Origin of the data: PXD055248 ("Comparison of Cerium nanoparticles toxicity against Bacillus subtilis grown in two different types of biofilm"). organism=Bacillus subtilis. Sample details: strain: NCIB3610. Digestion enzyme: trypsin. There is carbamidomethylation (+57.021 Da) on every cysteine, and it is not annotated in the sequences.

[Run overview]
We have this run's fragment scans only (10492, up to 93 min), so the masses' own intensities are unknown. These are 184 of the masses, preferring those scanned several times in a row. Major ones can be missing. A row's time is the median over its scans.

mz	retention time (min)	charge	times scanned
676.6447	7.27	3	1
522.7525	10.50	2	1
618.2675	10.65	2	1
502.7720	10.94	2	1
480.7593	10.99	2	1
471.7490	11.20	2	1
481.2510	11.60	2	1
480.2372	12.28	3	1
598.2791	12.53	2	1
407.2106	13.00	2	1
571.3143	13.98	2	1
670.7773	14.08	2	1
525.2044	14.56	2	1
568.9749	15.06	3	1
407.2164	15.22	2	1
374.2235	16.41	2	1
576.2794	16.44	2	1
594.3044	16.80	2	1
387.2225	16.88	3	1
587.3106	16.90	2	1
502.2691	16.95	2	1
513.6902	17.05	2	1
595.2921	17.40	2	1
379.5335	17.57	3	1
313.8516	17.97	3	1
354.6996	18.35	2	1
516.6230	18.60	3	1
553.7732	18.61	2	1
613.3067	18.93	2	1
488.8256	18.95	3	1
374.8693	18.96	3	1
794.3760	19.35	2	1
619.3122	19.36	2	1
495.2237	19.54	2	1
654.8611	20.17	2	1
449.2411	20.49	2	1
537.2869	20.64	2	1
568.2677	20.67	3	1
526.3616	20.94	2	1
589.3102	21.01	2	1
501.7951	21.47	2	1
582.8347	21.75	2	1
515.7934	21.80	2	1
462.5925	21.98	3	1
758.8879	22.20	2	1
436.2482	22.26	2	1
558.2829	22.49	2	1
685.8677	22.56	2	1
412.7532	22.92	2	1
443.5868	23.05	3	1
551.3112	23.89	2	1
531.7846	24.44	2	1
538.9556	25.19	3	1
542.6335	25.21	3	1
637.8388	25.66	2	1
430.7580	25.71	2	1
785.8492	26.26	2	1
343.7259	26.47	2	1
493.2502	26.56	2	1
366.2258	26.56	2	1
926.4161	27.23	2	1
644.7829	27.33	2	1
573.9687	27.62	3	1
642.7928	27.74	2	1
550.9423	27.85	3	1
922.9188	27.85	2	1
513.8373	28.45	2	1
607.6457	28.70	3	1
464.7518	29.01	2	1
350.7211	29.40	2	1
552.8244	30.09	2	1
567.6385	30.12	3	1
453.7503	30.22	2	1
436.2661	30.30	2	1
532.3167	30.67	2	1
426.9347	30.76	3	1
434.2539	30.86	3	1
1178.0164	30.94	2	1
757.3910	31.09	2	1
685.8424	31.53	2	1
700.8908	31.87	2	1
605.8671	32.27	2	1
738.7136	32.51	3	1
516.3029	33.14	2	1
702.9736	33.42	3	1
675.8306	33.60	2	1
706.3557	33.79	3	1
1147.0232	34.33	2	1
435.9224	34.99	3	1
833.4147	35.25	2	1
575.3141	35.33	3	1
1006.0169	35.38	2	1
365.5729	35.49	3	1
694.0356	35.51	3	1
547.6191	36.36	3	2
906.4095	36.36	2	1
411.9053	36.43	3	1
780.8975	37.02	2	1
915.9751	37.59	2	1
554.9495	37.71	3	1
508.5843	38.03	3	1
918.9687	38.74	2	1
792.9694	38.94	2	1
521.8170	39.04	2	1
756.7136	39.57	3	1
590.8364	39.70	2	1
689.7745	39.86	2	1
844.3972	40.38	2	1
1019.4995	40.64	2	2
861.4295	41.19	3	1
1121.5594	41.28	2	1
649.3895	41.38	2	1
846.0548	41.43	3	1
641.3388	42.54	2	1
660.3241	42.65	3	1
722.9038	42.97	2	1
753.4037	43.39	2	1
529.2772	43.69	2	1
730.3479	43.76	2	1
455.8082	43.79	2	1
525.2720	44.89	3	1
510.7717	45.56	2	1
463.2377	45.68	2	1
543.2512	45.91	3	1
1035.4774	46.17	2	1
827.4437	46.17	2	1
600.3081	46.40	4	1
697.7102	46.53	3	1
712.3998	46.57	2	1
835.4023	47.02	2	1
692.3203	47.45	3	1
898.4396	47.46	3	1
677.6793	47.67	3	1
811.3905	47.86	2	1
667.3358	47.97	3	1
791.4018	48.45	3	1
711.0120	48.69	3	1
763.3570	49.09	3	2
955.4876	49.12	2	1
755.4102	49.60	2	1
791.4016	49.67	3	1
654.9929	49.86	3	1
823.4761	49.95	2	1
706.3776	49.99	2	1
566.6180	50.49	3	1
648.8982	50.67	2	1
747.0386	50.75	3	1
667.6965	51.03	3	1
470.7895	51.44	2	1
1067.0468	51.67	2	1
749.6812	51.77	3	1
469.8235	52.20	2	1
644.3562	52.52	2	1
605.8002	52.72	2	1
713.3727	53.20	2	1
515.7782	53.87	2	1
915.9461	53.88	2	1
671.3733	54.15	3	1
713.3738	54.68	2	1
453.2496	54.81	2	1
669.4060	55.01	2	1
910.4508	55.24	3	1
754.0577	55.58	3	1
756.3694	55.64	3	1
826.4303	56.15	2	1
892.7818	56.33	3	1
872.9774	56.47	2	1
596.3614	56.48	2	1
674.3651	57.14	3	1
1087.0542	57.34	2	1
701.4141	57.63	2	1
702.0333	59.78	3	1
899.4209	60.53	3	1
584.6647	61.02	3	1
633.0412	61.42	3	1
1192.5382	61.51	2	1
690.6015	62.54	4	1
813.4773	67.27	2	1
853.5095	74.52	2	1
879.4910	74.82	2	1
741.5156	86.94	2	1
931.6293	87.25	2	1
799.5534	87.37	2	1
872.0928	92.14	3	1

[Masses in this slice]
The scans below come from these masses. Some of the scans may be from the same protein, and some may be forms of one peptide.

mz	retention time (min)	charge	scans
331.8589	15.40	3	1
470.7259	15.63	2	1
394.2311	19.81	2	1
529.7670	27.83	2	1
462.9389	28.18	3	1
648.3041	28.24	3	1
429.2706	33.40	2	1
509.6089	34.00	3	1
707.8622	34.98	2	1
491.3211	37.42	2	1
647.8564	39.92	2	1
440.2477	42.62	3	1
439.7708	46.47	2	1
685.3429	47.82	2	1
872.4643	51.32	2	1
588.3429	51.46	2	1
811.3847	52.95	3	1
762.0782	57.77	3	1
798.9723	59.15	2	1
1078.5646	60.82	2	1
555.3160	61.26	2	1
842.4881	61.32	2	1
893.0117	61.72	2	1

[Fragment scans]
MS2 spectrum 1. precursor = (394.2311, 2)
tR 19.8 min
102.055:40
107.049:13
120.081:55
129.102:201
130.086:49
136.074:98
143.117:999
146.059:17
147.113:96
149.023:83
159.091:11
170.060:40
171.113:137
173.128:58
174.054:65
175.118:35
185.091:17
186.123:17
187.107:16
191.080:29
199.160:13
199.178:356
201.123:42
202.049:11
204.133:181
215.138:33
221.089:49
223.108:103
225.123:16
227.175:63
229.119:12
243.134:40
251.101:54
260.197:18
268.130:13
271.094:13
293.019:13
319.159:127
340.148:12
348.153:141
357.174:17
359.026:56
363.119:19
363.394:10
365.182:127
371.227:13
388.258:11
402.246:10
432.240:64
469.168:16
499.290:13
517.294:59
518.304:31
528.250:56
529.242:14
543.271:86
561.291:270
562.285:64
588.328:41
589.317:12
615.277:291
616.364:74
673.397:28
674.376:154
Explained peaks:
y1 147.113
y2 204.133
y3 319.159
y4 432.240
y5 561.291
y6 674.376
b2 227.175
y1-H2O 129.102
y1-NH3 130.086
y2-H2O 186.123
y2-NH3 187.107
y5-H2O 543.271
a2 199.178
imm. E 102.055
Possible sequences:
1) IIEIDGK: 99%
Source protein: Uncharacterized protein YozP (yozP, O31972)

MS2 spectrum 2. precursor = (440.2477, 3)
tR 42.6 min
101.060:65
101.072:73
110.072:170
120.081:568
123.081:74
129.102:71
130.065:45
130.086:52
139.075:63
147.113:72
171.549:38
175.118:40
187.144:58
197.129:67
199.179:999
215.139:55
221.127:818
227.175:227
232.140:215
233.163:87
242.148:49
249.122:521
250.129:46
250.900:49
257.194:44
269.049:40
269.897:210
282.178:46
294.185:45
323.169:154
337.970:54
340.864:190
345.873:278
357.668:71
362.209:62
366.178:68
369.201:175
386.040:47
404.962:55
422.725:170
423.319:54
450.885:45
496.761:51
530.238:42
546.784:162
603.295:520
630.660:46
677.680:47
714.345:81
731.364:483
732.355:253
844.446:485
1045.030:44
Explained peaks:
y1 175.118
y2 232.140
y3 369.201
y5 603.295
y6 731.364
y6++ 366.178
y7 844.446
y7++ 422.725
y9++ 546.784
b2 227.175
y4-NH3++ 250.129
y6-NH3 714.345
y6-NH3++ 357.668
a2 199.179
int(IT-CO) 187.144
int(IT-H2O) 197.129
int(IT) 215.139
int(TF-CO) 221.127
int(LQ) 242.148
int(TF) 249.122
int(ITF) 362.209
imm. Q 101.072
imm. H 110.072
imm. F 120.081
Possible sequences:
1) IITFLQSFHGR: 99%
Source protein: Acetylornithine aminotransferase (argD, P36839)

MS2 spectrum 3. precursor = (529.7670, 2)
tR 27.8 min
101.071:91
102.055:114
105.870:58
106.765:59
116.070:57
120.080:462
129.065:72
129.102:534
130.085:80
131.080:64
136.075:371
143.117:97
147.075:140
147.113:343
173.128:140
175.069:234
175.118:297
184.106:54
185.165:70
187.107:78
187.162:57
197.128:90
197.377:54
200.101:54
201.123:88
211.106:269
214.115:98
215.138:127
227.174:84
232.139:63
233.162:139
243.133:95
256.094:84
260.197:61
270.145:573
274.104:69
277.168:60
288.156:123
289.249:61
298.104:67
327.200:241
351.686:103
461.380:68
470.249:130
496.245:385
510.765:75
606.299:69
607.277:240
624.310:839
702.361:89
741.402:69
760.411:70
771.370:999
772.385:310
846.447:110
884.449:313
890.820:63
Explained peaks:
y1 175.118
y2 232.139
y4 496.245
y5 624.310
y6 771.370
y7 884.449
b2 175.069
b3 288.156
y5-H2O 606.299
y5-NH3 607.277
b3-H2O 270.145
a2 147.075
int(SL-CO) 173.128
int(SL) 201.123
imm. Q 101.071
imm. F 120.080
imm. Y 136.075
Possible sequences:
1) SSLFQTYGR: 99%
Source protein: Acetylornithine aminotransferase (argD, P36839)

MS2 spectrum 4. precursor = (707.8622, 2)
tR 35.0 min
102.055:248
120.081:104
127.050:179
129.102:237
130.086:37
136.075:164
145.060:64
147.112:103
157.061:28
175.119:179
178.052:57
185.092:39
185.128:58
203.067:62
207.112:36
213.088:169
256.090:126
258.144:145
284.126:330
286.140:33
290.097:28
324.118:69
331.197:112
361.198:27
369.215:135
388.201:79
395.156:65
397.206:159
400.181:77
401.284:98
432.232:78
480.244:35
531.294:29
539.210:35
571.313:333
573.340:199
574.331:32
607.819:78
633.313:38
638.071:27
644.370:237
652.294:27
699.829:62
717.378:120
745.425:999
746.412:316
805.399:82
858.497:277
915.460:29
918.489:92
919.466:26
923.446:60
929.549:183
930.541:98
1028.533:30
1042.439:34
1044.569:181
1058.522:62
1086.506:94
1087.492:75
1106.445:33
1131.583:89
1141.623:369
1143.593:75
Explained peaks:
y1 175.119
y3 401.284
y5 573.340
y6 644.370
y7 745.425
y8 858.497
y9 929.549
y10 1044.569
y11 1141.623
y11++ 571.313
b2 145.060
b2-H2O 127.050
b3-H2O 256.090
b6-H2O 539.210
b7-H2O 652.294
int(PD-CO) 185.092
int(AI) 185.128
int(PD) 213.088
int(PDA) 284.126
int(GDI) 286.140
int(PDAI) 397.206
imm. E 102.055
Possible sequences:
1) GSEPDAITAGDIIR: 99%
Source protein: HTH-type transcriptional regulator CymR (cymR, O34527)

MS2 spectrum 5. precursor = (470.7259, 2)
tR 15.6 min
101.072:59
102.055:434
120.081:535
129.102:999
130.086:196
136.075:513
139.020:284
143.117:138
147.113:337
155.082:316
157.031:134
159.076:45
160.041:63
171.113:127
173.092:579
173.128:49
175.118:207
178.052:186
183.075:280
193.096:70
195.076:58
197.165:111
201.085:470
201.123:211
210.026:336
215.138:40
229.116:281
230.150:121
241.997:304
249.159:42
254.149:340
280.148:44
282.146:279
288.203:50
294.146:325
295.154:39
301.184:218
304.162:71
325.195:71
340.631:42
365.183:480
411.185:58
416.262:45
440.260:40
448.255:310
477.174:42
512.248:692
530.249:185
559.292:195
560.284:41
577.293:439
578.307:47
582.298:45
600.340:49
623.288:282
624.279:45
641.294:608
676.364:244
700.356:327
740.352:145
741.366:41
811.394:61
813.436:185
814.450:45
Explained peaks:
y1 147.113
y2 294.146
y3 365.183
y4 512.248
y5 641.294
y6 740.352
y7 811.394
b2 201.085
y1-H2O 129.102
y1-NH3 130.086
y2-CH4SO 230.150
y3-CH4SO 301.184
y4-CH4SO 448.255
y5-CH4SO 577.293
y5-H2O 623.288
y6-CH4SO 676.364
b2-H2O 183.075
b3-H2O 282.146
b4-H2O 411.185
a1 102.055
a2 173.092
int(AV-CO) 143.117
int(AV) 171.113
int(VE-CO) 201.123
int(VE) 229.116
imm. F 120.081
Possible sequences:
1) EAVEFAM[+15.9949]K: 99%
Source protein: Aspartyl/glutamyl-tRNA(Asn/Gln) amidotransferase subunit B (gatB, O30509)

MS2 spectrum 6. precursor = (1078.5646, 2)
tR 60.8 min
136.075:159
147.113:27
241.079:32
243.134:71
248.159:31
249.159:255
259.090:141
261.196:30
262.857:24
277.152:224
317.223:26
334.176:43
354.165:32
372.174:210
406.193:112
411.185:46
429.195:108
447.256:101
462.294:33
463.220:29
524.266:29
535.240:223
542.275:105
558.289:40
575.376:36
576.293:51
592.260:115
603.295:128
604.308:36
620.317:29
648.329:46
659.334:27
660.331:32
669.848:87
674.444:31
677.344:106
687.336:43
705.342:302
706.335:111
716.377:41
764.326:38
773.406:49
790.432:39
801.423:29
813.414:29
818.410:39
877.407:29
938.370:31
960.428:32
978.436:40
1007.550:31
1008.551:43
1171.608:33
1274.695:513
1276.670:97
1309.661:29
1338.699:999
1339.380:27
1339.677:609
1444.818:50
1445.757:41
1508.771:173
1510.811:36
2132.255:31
Explained peaks:
y1 147.113
y2 248.159
y4 462.294
y5 575.376
y6 674.444
y9 1007.550
y12 1338.699
y12++ 669.848
b2 277.152
b3 406.193
b4 535.240
b5 648.329
b6 705.342
y12-CH4SO 1274.695
b6-H2O 687.336
a2 249.159
int(IE) 243.134
int(EE) 259.090
int(IEE-H2O) 354.165
int(IEE) 372.174
int(EELG) 429.195
imm. Y 136.075
Possible sequences:
1) YIEELGLPAYDAM[+15.9949]VLTLTK: 99%
Source protein: a variant or close relative of Aspartyl/glutamyl-tRNA(Asn/Gln) amidotransferase subunit B (gatB, O30509)

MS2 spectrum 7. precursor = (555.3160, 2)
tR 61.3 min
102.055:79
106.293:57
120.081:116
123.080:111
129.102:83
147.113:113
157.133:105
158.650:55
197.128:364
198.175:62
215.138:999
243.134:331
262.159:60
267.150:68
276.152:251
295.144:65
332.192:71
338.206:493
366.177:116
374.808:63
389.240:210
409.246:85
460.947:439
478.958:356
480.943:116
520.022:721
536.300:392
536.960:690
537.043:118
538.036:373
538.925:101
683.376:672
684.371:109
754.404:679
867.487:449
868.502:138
Explained peaks:
y1 147.113
y2 276.152
y3 389.240
y4 536.300
y5 683.376
y6 754.404
y7 867.487
b2 243.134
y1-H2O 129.102
b3-H2O 338.206
b4-H2O 409.246
a1 102.055
a2 215.138
int(FF-CO) 267.150
int(FF) 295.144
int(LAF) 332.192
int(AFF) 366.177
imm. F 120.081
Possible sequences:
1) ELLAFFLEK: 99%
Source protein: Uncharacterized protein YjcP (yjcP, O31638)

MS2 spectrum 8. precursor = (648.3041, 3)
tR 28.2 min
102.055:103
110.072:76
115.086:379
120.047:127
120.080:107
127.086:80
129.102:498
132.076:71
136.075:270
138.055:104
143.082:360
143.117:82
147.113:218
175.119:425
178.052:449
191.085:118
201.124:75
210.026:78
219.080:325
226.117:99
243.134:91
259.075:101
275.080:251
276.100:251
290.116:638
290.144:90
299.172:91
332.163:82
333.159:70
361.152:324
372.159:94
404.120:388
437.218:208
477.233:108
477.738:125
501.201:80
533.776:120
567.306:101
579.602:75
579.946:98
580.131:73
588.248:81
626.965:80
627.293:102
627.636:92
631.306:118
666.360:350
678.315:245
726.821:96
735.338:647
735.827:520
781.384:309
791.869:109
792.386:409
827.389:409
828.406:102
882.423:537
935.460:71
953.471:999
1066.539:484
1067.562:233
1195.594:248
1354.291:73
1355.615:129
Explained peaks:
y1 175.119
y2 290.144
y3 437.218
y5 666.360
y6 781.384
y7 882.423
y8 953.471
y8++ 477.233
y9 1066.539
y9++ 533.776
y10 1195.594
y11 1355.615
y11++ 678.315
y12++ 735.338
y13++ 791.869
b2 143.082
b3 290.116
b4 361.152
b15++ 827.389
y8-H2O 935.460
y12-NH3++ 726.821
b3-CH4SO 226.117
a2 115.086
a4 333.159
int(AM[+15.9949]-CO) 191.085
int(AM[+15.9949]) 219.080
int(EI) 243.134
int(NC) 275.080
int(ALN) 299.172
int(M[+15.9949]AL) 332.163
int(NCE) 404.120
imm. E 102.055
imm. F 120.080
y8++ M+1 477.738
Possible sequences:
1) AAM[+15.9949]ALNCEIATDTKFDR: 99%
Source protein: Aspartyl/glutamyl-tRNA(Asn/Gln) amidotransferase subunit B (gatB, O30509)

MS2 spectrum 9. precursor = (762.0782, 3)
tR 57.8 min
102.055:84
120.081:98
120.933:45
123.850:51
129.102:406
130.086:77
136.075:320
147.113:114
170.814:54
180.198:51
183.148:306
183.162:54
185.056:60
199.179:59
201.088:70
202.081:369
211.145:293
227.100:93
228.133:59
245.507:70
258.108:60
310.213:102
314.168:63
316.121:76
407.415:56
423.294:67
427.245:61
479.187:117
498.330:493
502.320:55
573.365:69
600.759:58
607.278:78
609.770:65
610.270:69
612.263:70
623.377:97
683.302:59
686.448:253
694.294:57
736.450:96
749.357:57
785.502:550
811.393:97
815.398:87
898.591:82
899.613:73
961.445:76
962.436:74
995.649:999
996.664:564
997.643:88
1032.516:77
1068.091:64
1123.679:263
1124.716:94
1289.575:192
Explained peaks:
y1 147.113
y4 502.320
y5 573.365
y6 686.448
y7 785.502
y8 898.591
y9 995.649
y9++ 498.330
b2 202.081
b3 316.121
b4 479.187
b5 607.278
b8 961.445
b11++ 609.770
b12 1289.575
y1-H2O 129.102
y1-NH3 130.086
b2-NH3 185.056
b11-H2O++ 600.759
int(PL-CO) 183.148
int(AE) 201.088
int(PL) 211.145
int(PE) 227.100
int(EQ) 258.108
int(PLV) 310.213
int(IAE) 314.168
int(PLVI) 423.294
int(PEQAEG) 612.263
int(PLVIAE) 623.377
imm. E 102.055
imm. Y 136.075
b11++ M+1 610.270
Possible sequences:
1) SNNYKPEQAEGAPLVIAEILK: 99%
Source protein: Uncharacterized protein YpgR (ypgR, P54169)

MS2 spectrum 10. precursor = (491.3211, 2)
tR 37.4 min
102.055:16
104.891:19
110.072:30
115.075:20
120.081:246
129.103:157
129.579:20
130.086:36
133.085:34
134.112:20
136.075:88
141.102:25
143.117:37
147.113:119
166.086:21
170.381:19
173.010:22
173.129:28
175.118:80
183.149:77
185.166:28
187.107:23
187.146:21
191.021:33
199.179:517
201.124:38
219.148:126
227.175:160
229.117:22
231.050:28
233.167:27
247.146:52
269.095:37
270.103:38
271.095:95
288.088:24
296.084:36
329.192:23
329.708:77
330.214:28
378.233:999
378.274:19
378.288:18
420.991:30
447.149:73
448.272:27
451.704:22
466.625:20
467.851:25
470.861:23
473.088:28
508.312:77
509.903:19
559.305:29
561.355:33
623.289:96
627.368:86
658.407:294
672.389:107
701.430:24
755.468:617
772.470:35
Explained peaks:
y1 147.113
y4 448.272
y5 561.355
y6 658.407
y6++ 329.708
y7 755.468
y7++ 378.233
b2 227.175
y1-H2O 129.103
y1-NH3 130.086
a2 199.179
int(TV-CO) 173.129
int(TV) 201.124
int(PPLTV) 508.312
Possible sequences:
1) LLPPLTVTK: 98%
Source protein: Acetylornithine aminotransferase (argD, P36839)

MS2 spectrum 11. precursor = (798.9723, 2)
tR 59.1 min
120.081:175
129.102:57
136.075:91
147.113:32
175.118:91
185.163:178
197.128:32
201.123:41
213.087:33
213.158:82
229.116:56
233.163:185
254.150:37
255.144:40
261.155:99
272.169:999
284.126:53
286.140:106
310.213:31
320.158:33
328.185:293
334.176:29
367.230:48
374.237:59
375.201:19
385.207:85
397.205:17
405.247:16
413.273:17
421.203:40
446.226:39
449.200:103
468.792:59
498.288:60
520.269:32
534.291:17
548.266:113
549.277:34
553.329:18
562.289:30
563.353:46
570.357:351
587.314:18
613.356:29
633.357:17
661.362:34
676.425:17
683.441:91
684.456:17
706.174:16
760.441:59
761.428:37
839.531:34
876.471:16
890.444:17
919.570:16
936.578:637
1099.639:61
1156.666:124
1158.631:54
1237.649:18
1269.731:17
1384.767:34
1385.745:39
Explained peaks:
y1 147.113
y2 261.155
y3 374.237
y5 570.357
y6 683.441
y8 839.531
y9 936.578
y9++ 468.792
y10 1099.639
y11 1156.666
y12 1269.731
y13 1384.767
b2 213.158
b3 328.185
b5 498.288
b6 661.362
y1-H2O 129.102
y5-NH3 553.329
y9-NH3 919.570
a2 185.163
a6 633.357
int(PV) 197.128
int(ID-CO) 201.123
int(ID) 229.116
int(PGV) 254.150
int(DLG) 286.140
int(VLP) 310.213
int(LGY) 334.176
int(PGVL) 367.230
int(DLGY) 449.200
int(PGVLPV) 563.353
imm. Y 136.075
Possible sequences:
1) VIDLGYPGVLPVLNK: 99%
Source protein: Aspartyl/glutamyl-tRNA(Asn/Gln) amidotransferase subunit B (gatB, O30509)

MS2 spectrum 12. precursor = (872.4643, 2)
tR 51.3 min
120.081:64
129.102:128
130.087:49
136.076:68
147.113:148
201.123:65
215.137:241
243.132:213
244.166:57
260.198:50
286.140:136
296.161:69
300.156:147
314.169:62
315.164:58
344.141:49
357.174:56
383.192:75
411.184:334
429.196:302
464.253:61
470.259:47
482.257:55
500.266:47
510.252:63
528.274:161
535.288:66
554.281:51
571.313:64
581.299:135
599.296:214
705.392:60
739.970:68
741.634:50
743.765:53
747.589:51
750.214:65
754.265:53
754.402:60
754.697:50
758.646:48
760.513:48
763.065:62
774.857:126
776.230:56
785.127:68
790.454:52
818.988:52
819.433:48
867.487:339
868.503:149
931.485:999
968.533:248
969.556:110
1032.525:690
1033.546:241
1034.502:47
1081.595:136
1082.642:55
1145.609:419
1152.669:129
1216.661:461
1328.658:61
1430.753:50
Explained peaks:
y1 147.113
y2 260.198
y4 464.253
y5 535.288
y7 705.392
y9 931.485
y10 1032.525
y11 1145.609
y12 1216.661
y14 1430.753
b2 243.132
b3 314.169
b4 429.196
b5 528.274
b6 599.296
y1-H2O 129.102
y1-NH3 130.087
y9-CH4SO 867.487
y10-CH4SO 968.533
b3-H2O 296.161
b4-H2O 411.184
b5-H2O 510.252
b6-H2O 581.299
a2 215.137
a5 500.266
int(ADV) 286.140
int(LAD) 300.156
int(ADVA) 357.174
Possible sequences:
1) ELADVALTPEGLAGM[+15.9949]IK: 99%
Source protein: Aspartyl/glutamyl-tRNA(Asn/Gln) amidotransferase subunit B (gatB, O30509)

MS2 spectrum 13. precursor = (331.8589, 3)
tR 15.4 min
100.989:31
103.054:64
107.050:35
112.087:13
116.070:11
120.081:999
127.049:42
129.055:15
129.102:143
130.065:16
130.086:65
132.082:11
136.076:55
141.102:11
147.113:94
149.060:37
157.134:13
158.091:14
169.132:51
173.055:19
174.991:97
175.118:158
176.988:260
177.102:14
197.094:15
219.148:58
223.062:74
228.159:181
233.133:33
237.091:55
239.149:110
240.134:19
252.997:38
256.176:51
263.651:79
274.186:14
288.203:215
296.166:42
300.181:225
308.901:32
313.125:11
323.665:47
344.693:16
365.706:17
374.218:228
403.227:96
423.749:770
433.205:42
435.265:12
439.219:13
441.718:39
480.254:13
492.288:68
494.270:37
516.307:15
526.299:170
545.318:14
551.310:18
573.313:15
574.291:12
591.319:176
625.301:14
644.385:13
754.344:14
Explained peaks:
y1 175.118
y2 274.186
y4 494.270
y5 591.319
y5++ 296.166
y6++ 374.218
y7++ 423.749
y1-NH3 158.091
y2-H2O 256.176
y5-NH3 574.291
y6-NH3++ 365.706
a2 219.148
imm. R-NH3 112.087
imm. F 120.081
imm. Y 136.076
Possible sequences:
1) FVRPGYVR: 99%
Source protein: Glucuronoxylanase XynC (xynC, Q6YK37)

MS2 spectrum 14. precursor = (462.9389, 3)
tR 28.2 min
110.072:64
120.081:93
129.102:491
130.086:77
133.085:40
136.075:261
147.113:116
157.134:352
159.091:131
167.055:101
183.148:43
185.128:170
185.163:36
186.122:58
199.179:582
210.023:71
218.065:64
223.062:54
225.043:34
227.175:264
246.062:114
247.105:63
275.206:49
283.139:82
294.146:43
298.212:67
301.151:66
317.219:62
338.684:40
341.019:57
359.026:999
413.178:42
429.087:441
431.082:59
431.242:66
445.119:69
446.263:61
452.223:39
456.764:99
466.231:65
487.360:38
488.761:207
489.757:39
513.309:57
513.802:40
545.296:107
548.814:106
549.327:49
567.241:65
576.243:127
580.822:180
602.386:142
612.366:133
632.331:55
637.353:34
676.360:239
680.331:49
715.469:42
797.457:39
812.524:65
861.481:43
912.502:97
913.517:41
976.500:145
Explained peaks:
y1 147.113
y3 317.219
y10++ 545.296
y11++ 580.822
y12++ 637.353
b2 227.175
b3 298.212
b6 632.331
y1-H2O 129.102
y1-NH3 130.086
y2-H2O 186.122
a2 199.179
imm. Y 136.075
Possible sequences:
1) IIANYGLDPLLGK: 95%
Source protein: Uncharacterized protein YqxK (yqxK, P38423)

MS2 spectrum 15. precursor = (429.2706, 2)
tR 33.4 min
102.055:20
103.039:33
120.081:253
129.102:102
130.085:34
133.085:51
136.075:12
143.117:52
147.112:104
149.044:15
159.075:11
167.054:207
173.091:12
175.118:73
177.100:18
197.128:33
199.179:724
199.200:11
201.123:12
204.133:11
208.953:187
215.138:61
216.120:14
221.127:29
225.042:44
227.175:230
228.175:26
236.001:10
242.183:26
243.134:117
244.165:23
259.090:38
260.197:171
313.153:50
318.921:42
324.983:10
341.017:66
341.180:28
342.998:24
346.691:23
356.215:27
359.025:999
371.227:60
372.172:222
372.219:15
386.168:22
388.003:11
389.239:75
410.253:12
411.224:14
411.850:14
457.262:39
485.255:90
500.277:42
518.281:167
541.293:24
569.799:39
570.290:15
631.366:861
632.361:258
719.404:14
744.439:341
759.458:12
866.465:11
Explained peaks:
y1 147.112
y2 260.197
y3 389.239
y4 518.281
y5 631.366
b2 227.175
y1-H2O 129.102
y1-NH3 130.085
y3-H2O 371.227
a2 199.179
int(LE-CO) 215.138
int(LE) 243.134
int(EE) 259.090
int(LLE) 356.215
imm. E 102.055
Possible sequences:
1) ILLEEIK: 98%
Source protein: Aspartyl/glutamyl-tRNA(Asn/Gln) amidotransferase subunit B (gatB, O30509) (or a close relative)

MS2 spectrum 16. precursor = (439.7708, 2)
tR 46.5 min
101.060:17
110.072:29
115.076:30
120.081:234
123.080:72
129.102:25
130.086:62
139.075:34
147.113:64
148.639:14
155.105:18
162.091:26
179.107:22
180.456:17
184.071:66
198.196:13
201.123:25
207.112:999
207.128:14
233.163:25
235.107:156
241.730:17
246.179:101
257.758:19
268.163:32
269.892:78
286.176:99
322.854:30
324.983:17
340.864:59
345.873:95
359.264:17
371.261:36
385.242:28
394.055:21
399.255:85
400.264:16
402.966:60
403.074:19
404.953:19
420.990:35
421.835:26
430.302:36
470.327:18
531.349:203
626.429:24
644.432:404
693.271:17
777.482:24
Explained peaks:
y1 147.113
y2 246.179
y3 359.264
y4 430.302
y5 531.349
y6 644.432
b2 235.107
y1-H2O 129.102
y1-NH3 130.086
y6-H2O 626.429
a2 207.112
int(LTA-H2O) 268.163
int(LTA) 286.176
int(TALV) 385.242
imm. F 120.081
Possible sequences:
1) SFLTALVK: 99%
Source protein: Uncharacterized protein YqjN (yqjN, P54551)

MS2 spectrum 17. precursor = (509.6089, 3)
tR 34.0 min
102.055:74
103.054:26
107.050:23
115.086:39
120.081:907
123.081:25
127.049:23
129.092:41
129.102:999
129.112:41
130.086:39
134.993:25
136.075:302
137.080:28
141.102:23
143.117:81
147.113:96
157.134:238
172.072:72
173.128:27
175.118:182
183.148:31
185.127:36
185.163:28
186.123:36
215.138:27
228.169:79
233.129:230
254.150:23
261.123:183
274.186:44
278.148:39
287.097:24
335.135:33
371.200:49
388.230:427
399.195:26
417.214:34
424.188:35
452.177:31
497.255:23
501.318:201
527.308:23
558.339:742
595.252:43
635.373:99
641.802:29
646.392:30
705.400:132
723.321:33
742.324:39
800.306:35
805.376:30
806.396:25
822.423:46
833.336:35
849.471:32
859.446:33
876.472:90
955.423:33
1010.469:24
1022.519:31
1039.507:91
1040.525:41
Explained peaks:
y1 175.118
y2 274.186
y3 388.230
y4 501.318
y5 558.339
y6 705.400
y8 876.472
b2 228.169
b7 822.423
y3-NH3 371.200
y8-NH3 859.446
y9-NH3 1022.519
y11-NH3++ 641.802
b7-NH3 805.376
int(GN) 172.072
int(PY-CO) 233.129
int(PY) 261.123
int(YGN) 335.135
int(PYY) 424.188
int(PYYGN) 595.252
imm. F 120.081
imm. R 129.112
imm. Y 136.075
Possible sequences:
1) VKPYYGNFGINVR: 99%
Source protein: Probable glycine dehydrogenase (decarboxylating) subunit 2 (gcvPB, P54377)

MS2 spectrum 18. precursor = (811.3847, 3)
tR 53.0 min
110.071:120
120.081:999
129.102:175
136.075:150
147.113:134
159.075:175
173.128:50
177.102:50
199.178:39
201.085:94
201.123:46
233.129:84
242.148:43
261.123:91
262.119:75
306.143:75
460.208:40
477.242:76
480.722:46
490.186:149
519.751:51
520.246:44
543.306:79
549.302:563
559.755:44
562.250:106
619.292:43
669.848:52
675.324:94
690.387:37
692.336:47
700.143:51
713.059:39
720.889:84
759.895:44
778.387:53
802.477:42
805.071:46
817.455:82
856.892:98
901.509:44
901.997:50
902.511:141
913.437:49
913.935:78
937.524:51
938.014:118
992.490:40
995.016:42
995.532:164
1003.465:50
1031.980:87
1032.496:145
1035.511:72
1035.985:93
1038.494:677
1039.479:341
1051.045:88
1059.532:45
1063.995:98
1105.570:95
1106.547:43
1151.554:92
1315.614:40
Explained peaks:
y1 147.113
y5 549.302
y7 778.387
y9 1038.494
y9++ 519.751
y10 1151.554
y15++ 856.892
y16++ 913.437
y18++ 1035.511
y19++ 1063.995
b2 159.075
b3 306.143
b5 460.208
b11++ 559.755
y1-H2O 129.102
int(M[+15.9949]L-CO) 233.129
int(M[+15.9949]L) 261.123
int(GFG) 262.119
int(PM[+15.9949]LGGF) 619.292
imm. H 110.071
imm. F 120.081
imm. Y 136.075
y16++ M+1 913.935
Possible sequences:
1) TGFGPM[+15.9949]LGGFHYLPYNDPSAFK: 99%
Source protein: Acetylornithine aminotransferase (argD, P36839)

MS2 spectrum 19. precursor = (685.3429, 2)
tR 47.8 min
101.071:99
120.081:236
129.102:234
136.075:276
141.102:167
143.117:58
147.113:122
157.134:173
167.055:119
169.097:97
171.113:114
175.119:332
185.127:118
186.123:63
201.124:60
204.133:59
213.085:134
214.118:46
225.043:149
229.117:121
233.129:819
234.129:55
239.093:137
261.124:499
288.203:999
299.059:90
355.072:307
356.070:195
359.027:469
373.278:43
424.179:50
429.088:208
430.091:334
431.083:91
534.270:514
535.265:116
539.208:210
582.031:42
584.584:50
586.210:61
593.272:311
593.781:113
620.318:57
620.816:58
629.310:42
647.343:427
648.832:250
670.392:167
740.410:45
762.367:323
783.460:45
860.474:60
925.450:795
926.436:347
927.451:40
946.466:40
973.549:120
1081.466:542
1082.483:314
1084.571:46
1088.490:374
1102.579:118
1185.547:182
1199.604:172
Explained peaks:
y1 175.119
y4 534.270
y5 647.343
y6 762.367
y7 925.450
y8 1088.490
y9 1185.547
y9++ 593.272
b2 185.127
a2 157.134
int(PYY) 424.179
int(PYYD) 539.208
imm. F 120.081
imm. Y 136.075
Possible sequences:
1) LAPYYDLPFDR: 99%
Source protein: Probable glycine dehydrogenase (decarboxylating) subunit 2 (gcvPB, P54377)

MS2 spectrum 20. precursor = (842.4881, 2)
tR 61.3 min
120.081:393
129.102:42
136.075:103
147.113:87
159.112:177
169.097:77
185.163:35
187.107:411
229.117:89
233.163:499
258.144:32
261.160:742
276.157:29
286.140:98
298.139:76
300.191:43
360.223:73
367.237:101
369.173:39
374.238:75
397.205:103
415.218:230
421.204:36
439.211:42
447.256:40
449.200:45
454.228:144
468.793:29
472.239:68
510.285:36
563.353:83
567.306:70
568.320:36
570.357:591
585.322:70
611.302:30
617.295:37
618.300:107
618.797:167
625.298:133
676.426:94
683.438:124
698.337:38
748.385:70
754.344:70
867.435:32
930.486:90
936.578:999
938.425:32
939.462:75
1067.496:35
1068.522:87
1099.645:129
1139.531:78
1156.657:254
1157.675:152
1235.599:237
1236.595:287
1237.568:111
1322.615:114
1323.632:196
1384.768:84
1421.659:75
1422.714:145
Against scan 11, this peptide measures about 87.03 Da heavier. Recurring here: scan 11's y3, y5, y6, y9, y9++, y10, y11 and y13. Moved by the same mass: scan 11's b2 to 300.191 (b3 here), b3 to 415.218 (b4 here), b5 to 585.322 (b6 here), b6 to 748.385 (b7 here).
Explained peaks:
y1 147.113
y2 261.160
y3 374.238
y5 570.357
y6 683.438
y9 936.578
y9++ 468.793
y10 1099.645
y11 1156.657
y13 1384.768
b2 187.107
b3 300.191
b4 415.218
b6 585.322
b7 748.385
y1-H2O 129.102
b2-H2O 169.097
b4-H2O 397.205
b5-H2O 510.285
b6-H2O 567.306
a2 159.112
int(ID) 229.117
int(DLG) 286.140
int(DLGY) 449.200
int(PGVLPV) 563.353
imm. Y 136.075
Possible sequences:
1) SVIDLGYPGVLPVLNK: 99%
Source protein: Aspartyl/glutamyl-tRNA(Asn/Gln) amidotransferase subunit B (gatB, O30509)

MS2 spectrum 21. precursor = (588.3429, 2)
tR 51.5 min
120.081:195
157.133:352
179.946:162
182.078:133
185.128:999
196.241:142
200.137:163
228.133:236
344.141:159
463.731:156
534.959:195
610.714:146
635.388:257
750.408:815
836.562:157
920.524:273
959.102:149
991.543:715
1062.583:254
Explained peaks:
y5 635.388
y6 750.408
y8 920.524
y9 991.543
y10 1062.583
b2 185.128
a2 157.133
imm. F 120.081
Possible sequences:
1) IAAGIDFSLIR: 99%
Source protein: Probable murein peptide carboxypeptidase (ykfA, O34851)

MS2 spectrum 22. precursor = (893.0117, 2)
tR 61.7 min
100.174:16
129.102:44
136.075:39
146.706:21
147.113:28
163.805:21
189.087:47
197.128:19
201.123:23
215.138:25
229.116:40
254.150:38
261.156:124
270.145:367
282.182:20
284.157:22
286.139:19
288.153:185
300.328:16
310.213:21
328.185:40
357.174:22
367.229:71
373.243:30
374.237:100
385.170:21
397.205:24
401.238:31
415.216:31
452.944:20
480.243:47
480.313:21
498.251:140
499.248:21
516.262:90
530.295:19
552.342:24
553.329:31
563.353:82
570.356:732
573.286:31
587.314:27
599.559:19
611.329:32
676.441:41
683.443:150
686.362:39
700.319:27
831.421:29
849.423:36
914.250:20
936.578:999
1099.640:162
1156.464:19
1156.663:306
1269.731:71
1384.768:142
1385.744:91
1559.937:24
Against scan 20, this peptide measures about 101.05 Da heavier. Recurring here: that scan's y2, y3, y5, y6, y9, y10, y11 and y13. Moved by the same mass: scan 20's b2 to 288.153 (b3 here), b3 to 401.238 (b4 here), b4 to 516.262 (b5 here), b6 to 686.362 (b7 here), b7 to 849.423 (b8 here).
Explained peaks:
y1 147.113
y2 261.156
y3 374.237
y5 570.356
y6 683.443
y9 936.578
y10 1099.640
y11 1156.663
y12 1269.731
y13 1384.768
b2 189.087
b3 288.153
b4 401.238
b5 516.262
b7 686.362
b8 849.423
y1-H2O 129.102
y5-NH3 553.329
b3-H2O 270.145
b5-H2O 498.251
b6-H2O 611.329
b8-H2O 831.421
a4 373.243
int(PV) 197.128
int(ID-CO) 201.123
int(ID) 229.116
int(PGV) 254.150
int(DLG) 286.139
int(VLP) 310.213
int(VID) 328.185
int(PGVL) 367.229
int(SVID) 415.216
int(PGVLPV) 563.353
imm. Y 136.075
Possible sequences:
1) TSVIDLGYPGVLPVLNK: 99%
Source protein: Aspartyl/glutamyl-tRNA(Asn/Gln) amidotransferase subunit B (gatB, O30509)

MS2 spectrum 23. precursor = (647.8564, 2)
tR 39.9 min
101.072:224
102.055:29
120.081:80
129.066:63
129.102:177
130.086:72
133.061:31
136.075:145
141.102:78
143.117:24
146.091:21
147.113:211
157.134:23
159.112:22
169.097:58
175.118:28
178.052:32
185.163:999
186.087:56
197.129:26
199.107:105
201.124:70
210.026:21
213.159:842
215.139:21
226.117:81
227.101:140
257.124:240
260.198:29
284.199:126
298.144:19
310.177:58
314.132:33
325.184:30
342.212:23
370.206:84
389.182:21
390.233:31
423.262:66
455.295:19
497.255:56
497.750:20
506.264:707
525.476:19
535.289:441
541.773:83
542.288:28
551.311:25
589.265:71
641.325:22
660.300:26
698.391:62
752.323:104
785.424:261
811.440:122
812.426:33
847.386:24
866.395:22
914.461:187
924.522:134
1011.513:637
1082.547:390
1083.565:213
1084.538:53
Explained peaks:
y1 147.113
y2 260.198
y3 423.262
y4 551.311
y5 698.391
y6 785.424
y7 914.461
y8 1011.513
y8++ 506.264
y9 1082.547
y9++ 541.773
b2 213.159
b3 284.199
y1-H2O 129.102
y1-NH3 130.086
y8-H2O++ 497.255
y8-NH3++ 497.750
a2 185.163
int(AP-CO) 141.102
int(AP) 169.097
int(PESFQ) 589.265
int(PESFQY) 752.323
imm. Q 101.072
imm. E 102.055
imm. F 120.081
imm. Y 136.075
Possible sequences:
1) VIAPESFQYLK: 99%
Source protein: Glucuronoxylanase XynC (xynC, Q6YK37)

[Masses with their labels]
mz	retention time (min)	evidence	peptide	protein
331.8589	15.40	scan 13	FVRPGYVR	xynC
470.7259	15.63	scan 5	EAVEFAM[+15.9949]K	gatB
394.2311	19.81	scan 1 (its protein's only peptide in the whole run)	IIEIDGK	yozP (rests on one peptide)
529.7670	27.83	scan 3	SSLFQTYGR	argD
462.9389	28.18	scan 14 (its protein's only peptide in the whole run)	IIANYGLDPLLGK	yqxK (rests on one peptide)
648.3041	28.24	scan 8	AAM[+15.9949]ALNCEIATDTKFDR	gatB
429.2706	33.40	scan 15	ILLEEIK	gatB (or a close relative)
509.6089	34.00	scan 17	VKPYYGNFGINVR	gcvPB
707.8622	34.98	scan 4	GSEPDAITAGDIIR	cymR
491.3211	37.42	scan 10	LLPPLTVTK	argD
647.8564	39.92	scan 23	VIAPESFQYLK	xynC
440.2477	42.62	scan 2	IITFLQSFHGR	argD
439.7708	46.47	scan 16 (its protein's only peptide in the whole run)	SFLTALVK	yqjN (rests on one peptide)
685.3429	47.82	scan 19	LAPYYDLPFDR	gcvPB
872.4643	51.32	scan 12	ELADVALTPEGLAGM[+15.9949]IK	gatB
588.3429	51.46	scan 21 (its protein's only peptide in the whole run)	IAAGIDFSLIR	ykfA (rests on one peptide)
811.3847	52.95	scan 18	TGFGPM[+15.9949]LGGFHYLPYNDPSAFK	argD
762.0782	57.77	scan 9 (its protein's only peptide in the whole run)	SNNYKPEQAEGAPLVIAEILK	ypgR (rests on one peptide)
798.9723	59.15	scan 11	VIDLGYPGVLPVLNK	gatB
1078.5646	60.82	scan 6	YIEELGLPAYDAM[+15.9949]VLTLTK	a variant or close relative of gatB
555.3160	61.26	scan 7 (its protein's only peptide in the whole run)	ELLAFFLEK	yjcP (rests on one peptide)
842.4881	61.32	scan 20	SVIDLGYPGVLPVLNK	gatB
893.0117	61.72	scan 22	TSVIDLGYPGVLPVLNK	gatB

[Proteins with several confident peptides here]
- Scans 2, 3, 10 and 18: 4 peptides of Acetylornithine aminotransferase (argD, P36839). These scans cover residues 2-10, 115-125, 140-161 and 355-363 of its 385 residues.
- Scans 5, 6, 8, 11, 12, 15, 20 and 22: 8 peptides of Aspartyl/glutamyl-tRNA(Asn/Gln) amidotransferase subunit B (gatB, O30509) or of its close relatives.
- Scans 13 and 23: 2 peptides of Glucuronoxylanase XynC (xynC, Q6YK37). These scans cover residues 202-212 and 328-335 of its 423 residues.
- Scans 17 and 19: 2 peptides of Probable glycine dehydrogenase (decarboxylating) subunit 2 (gcvPB, P54377). These scans cover residues 324-336 and 367-377 of its 488 residues.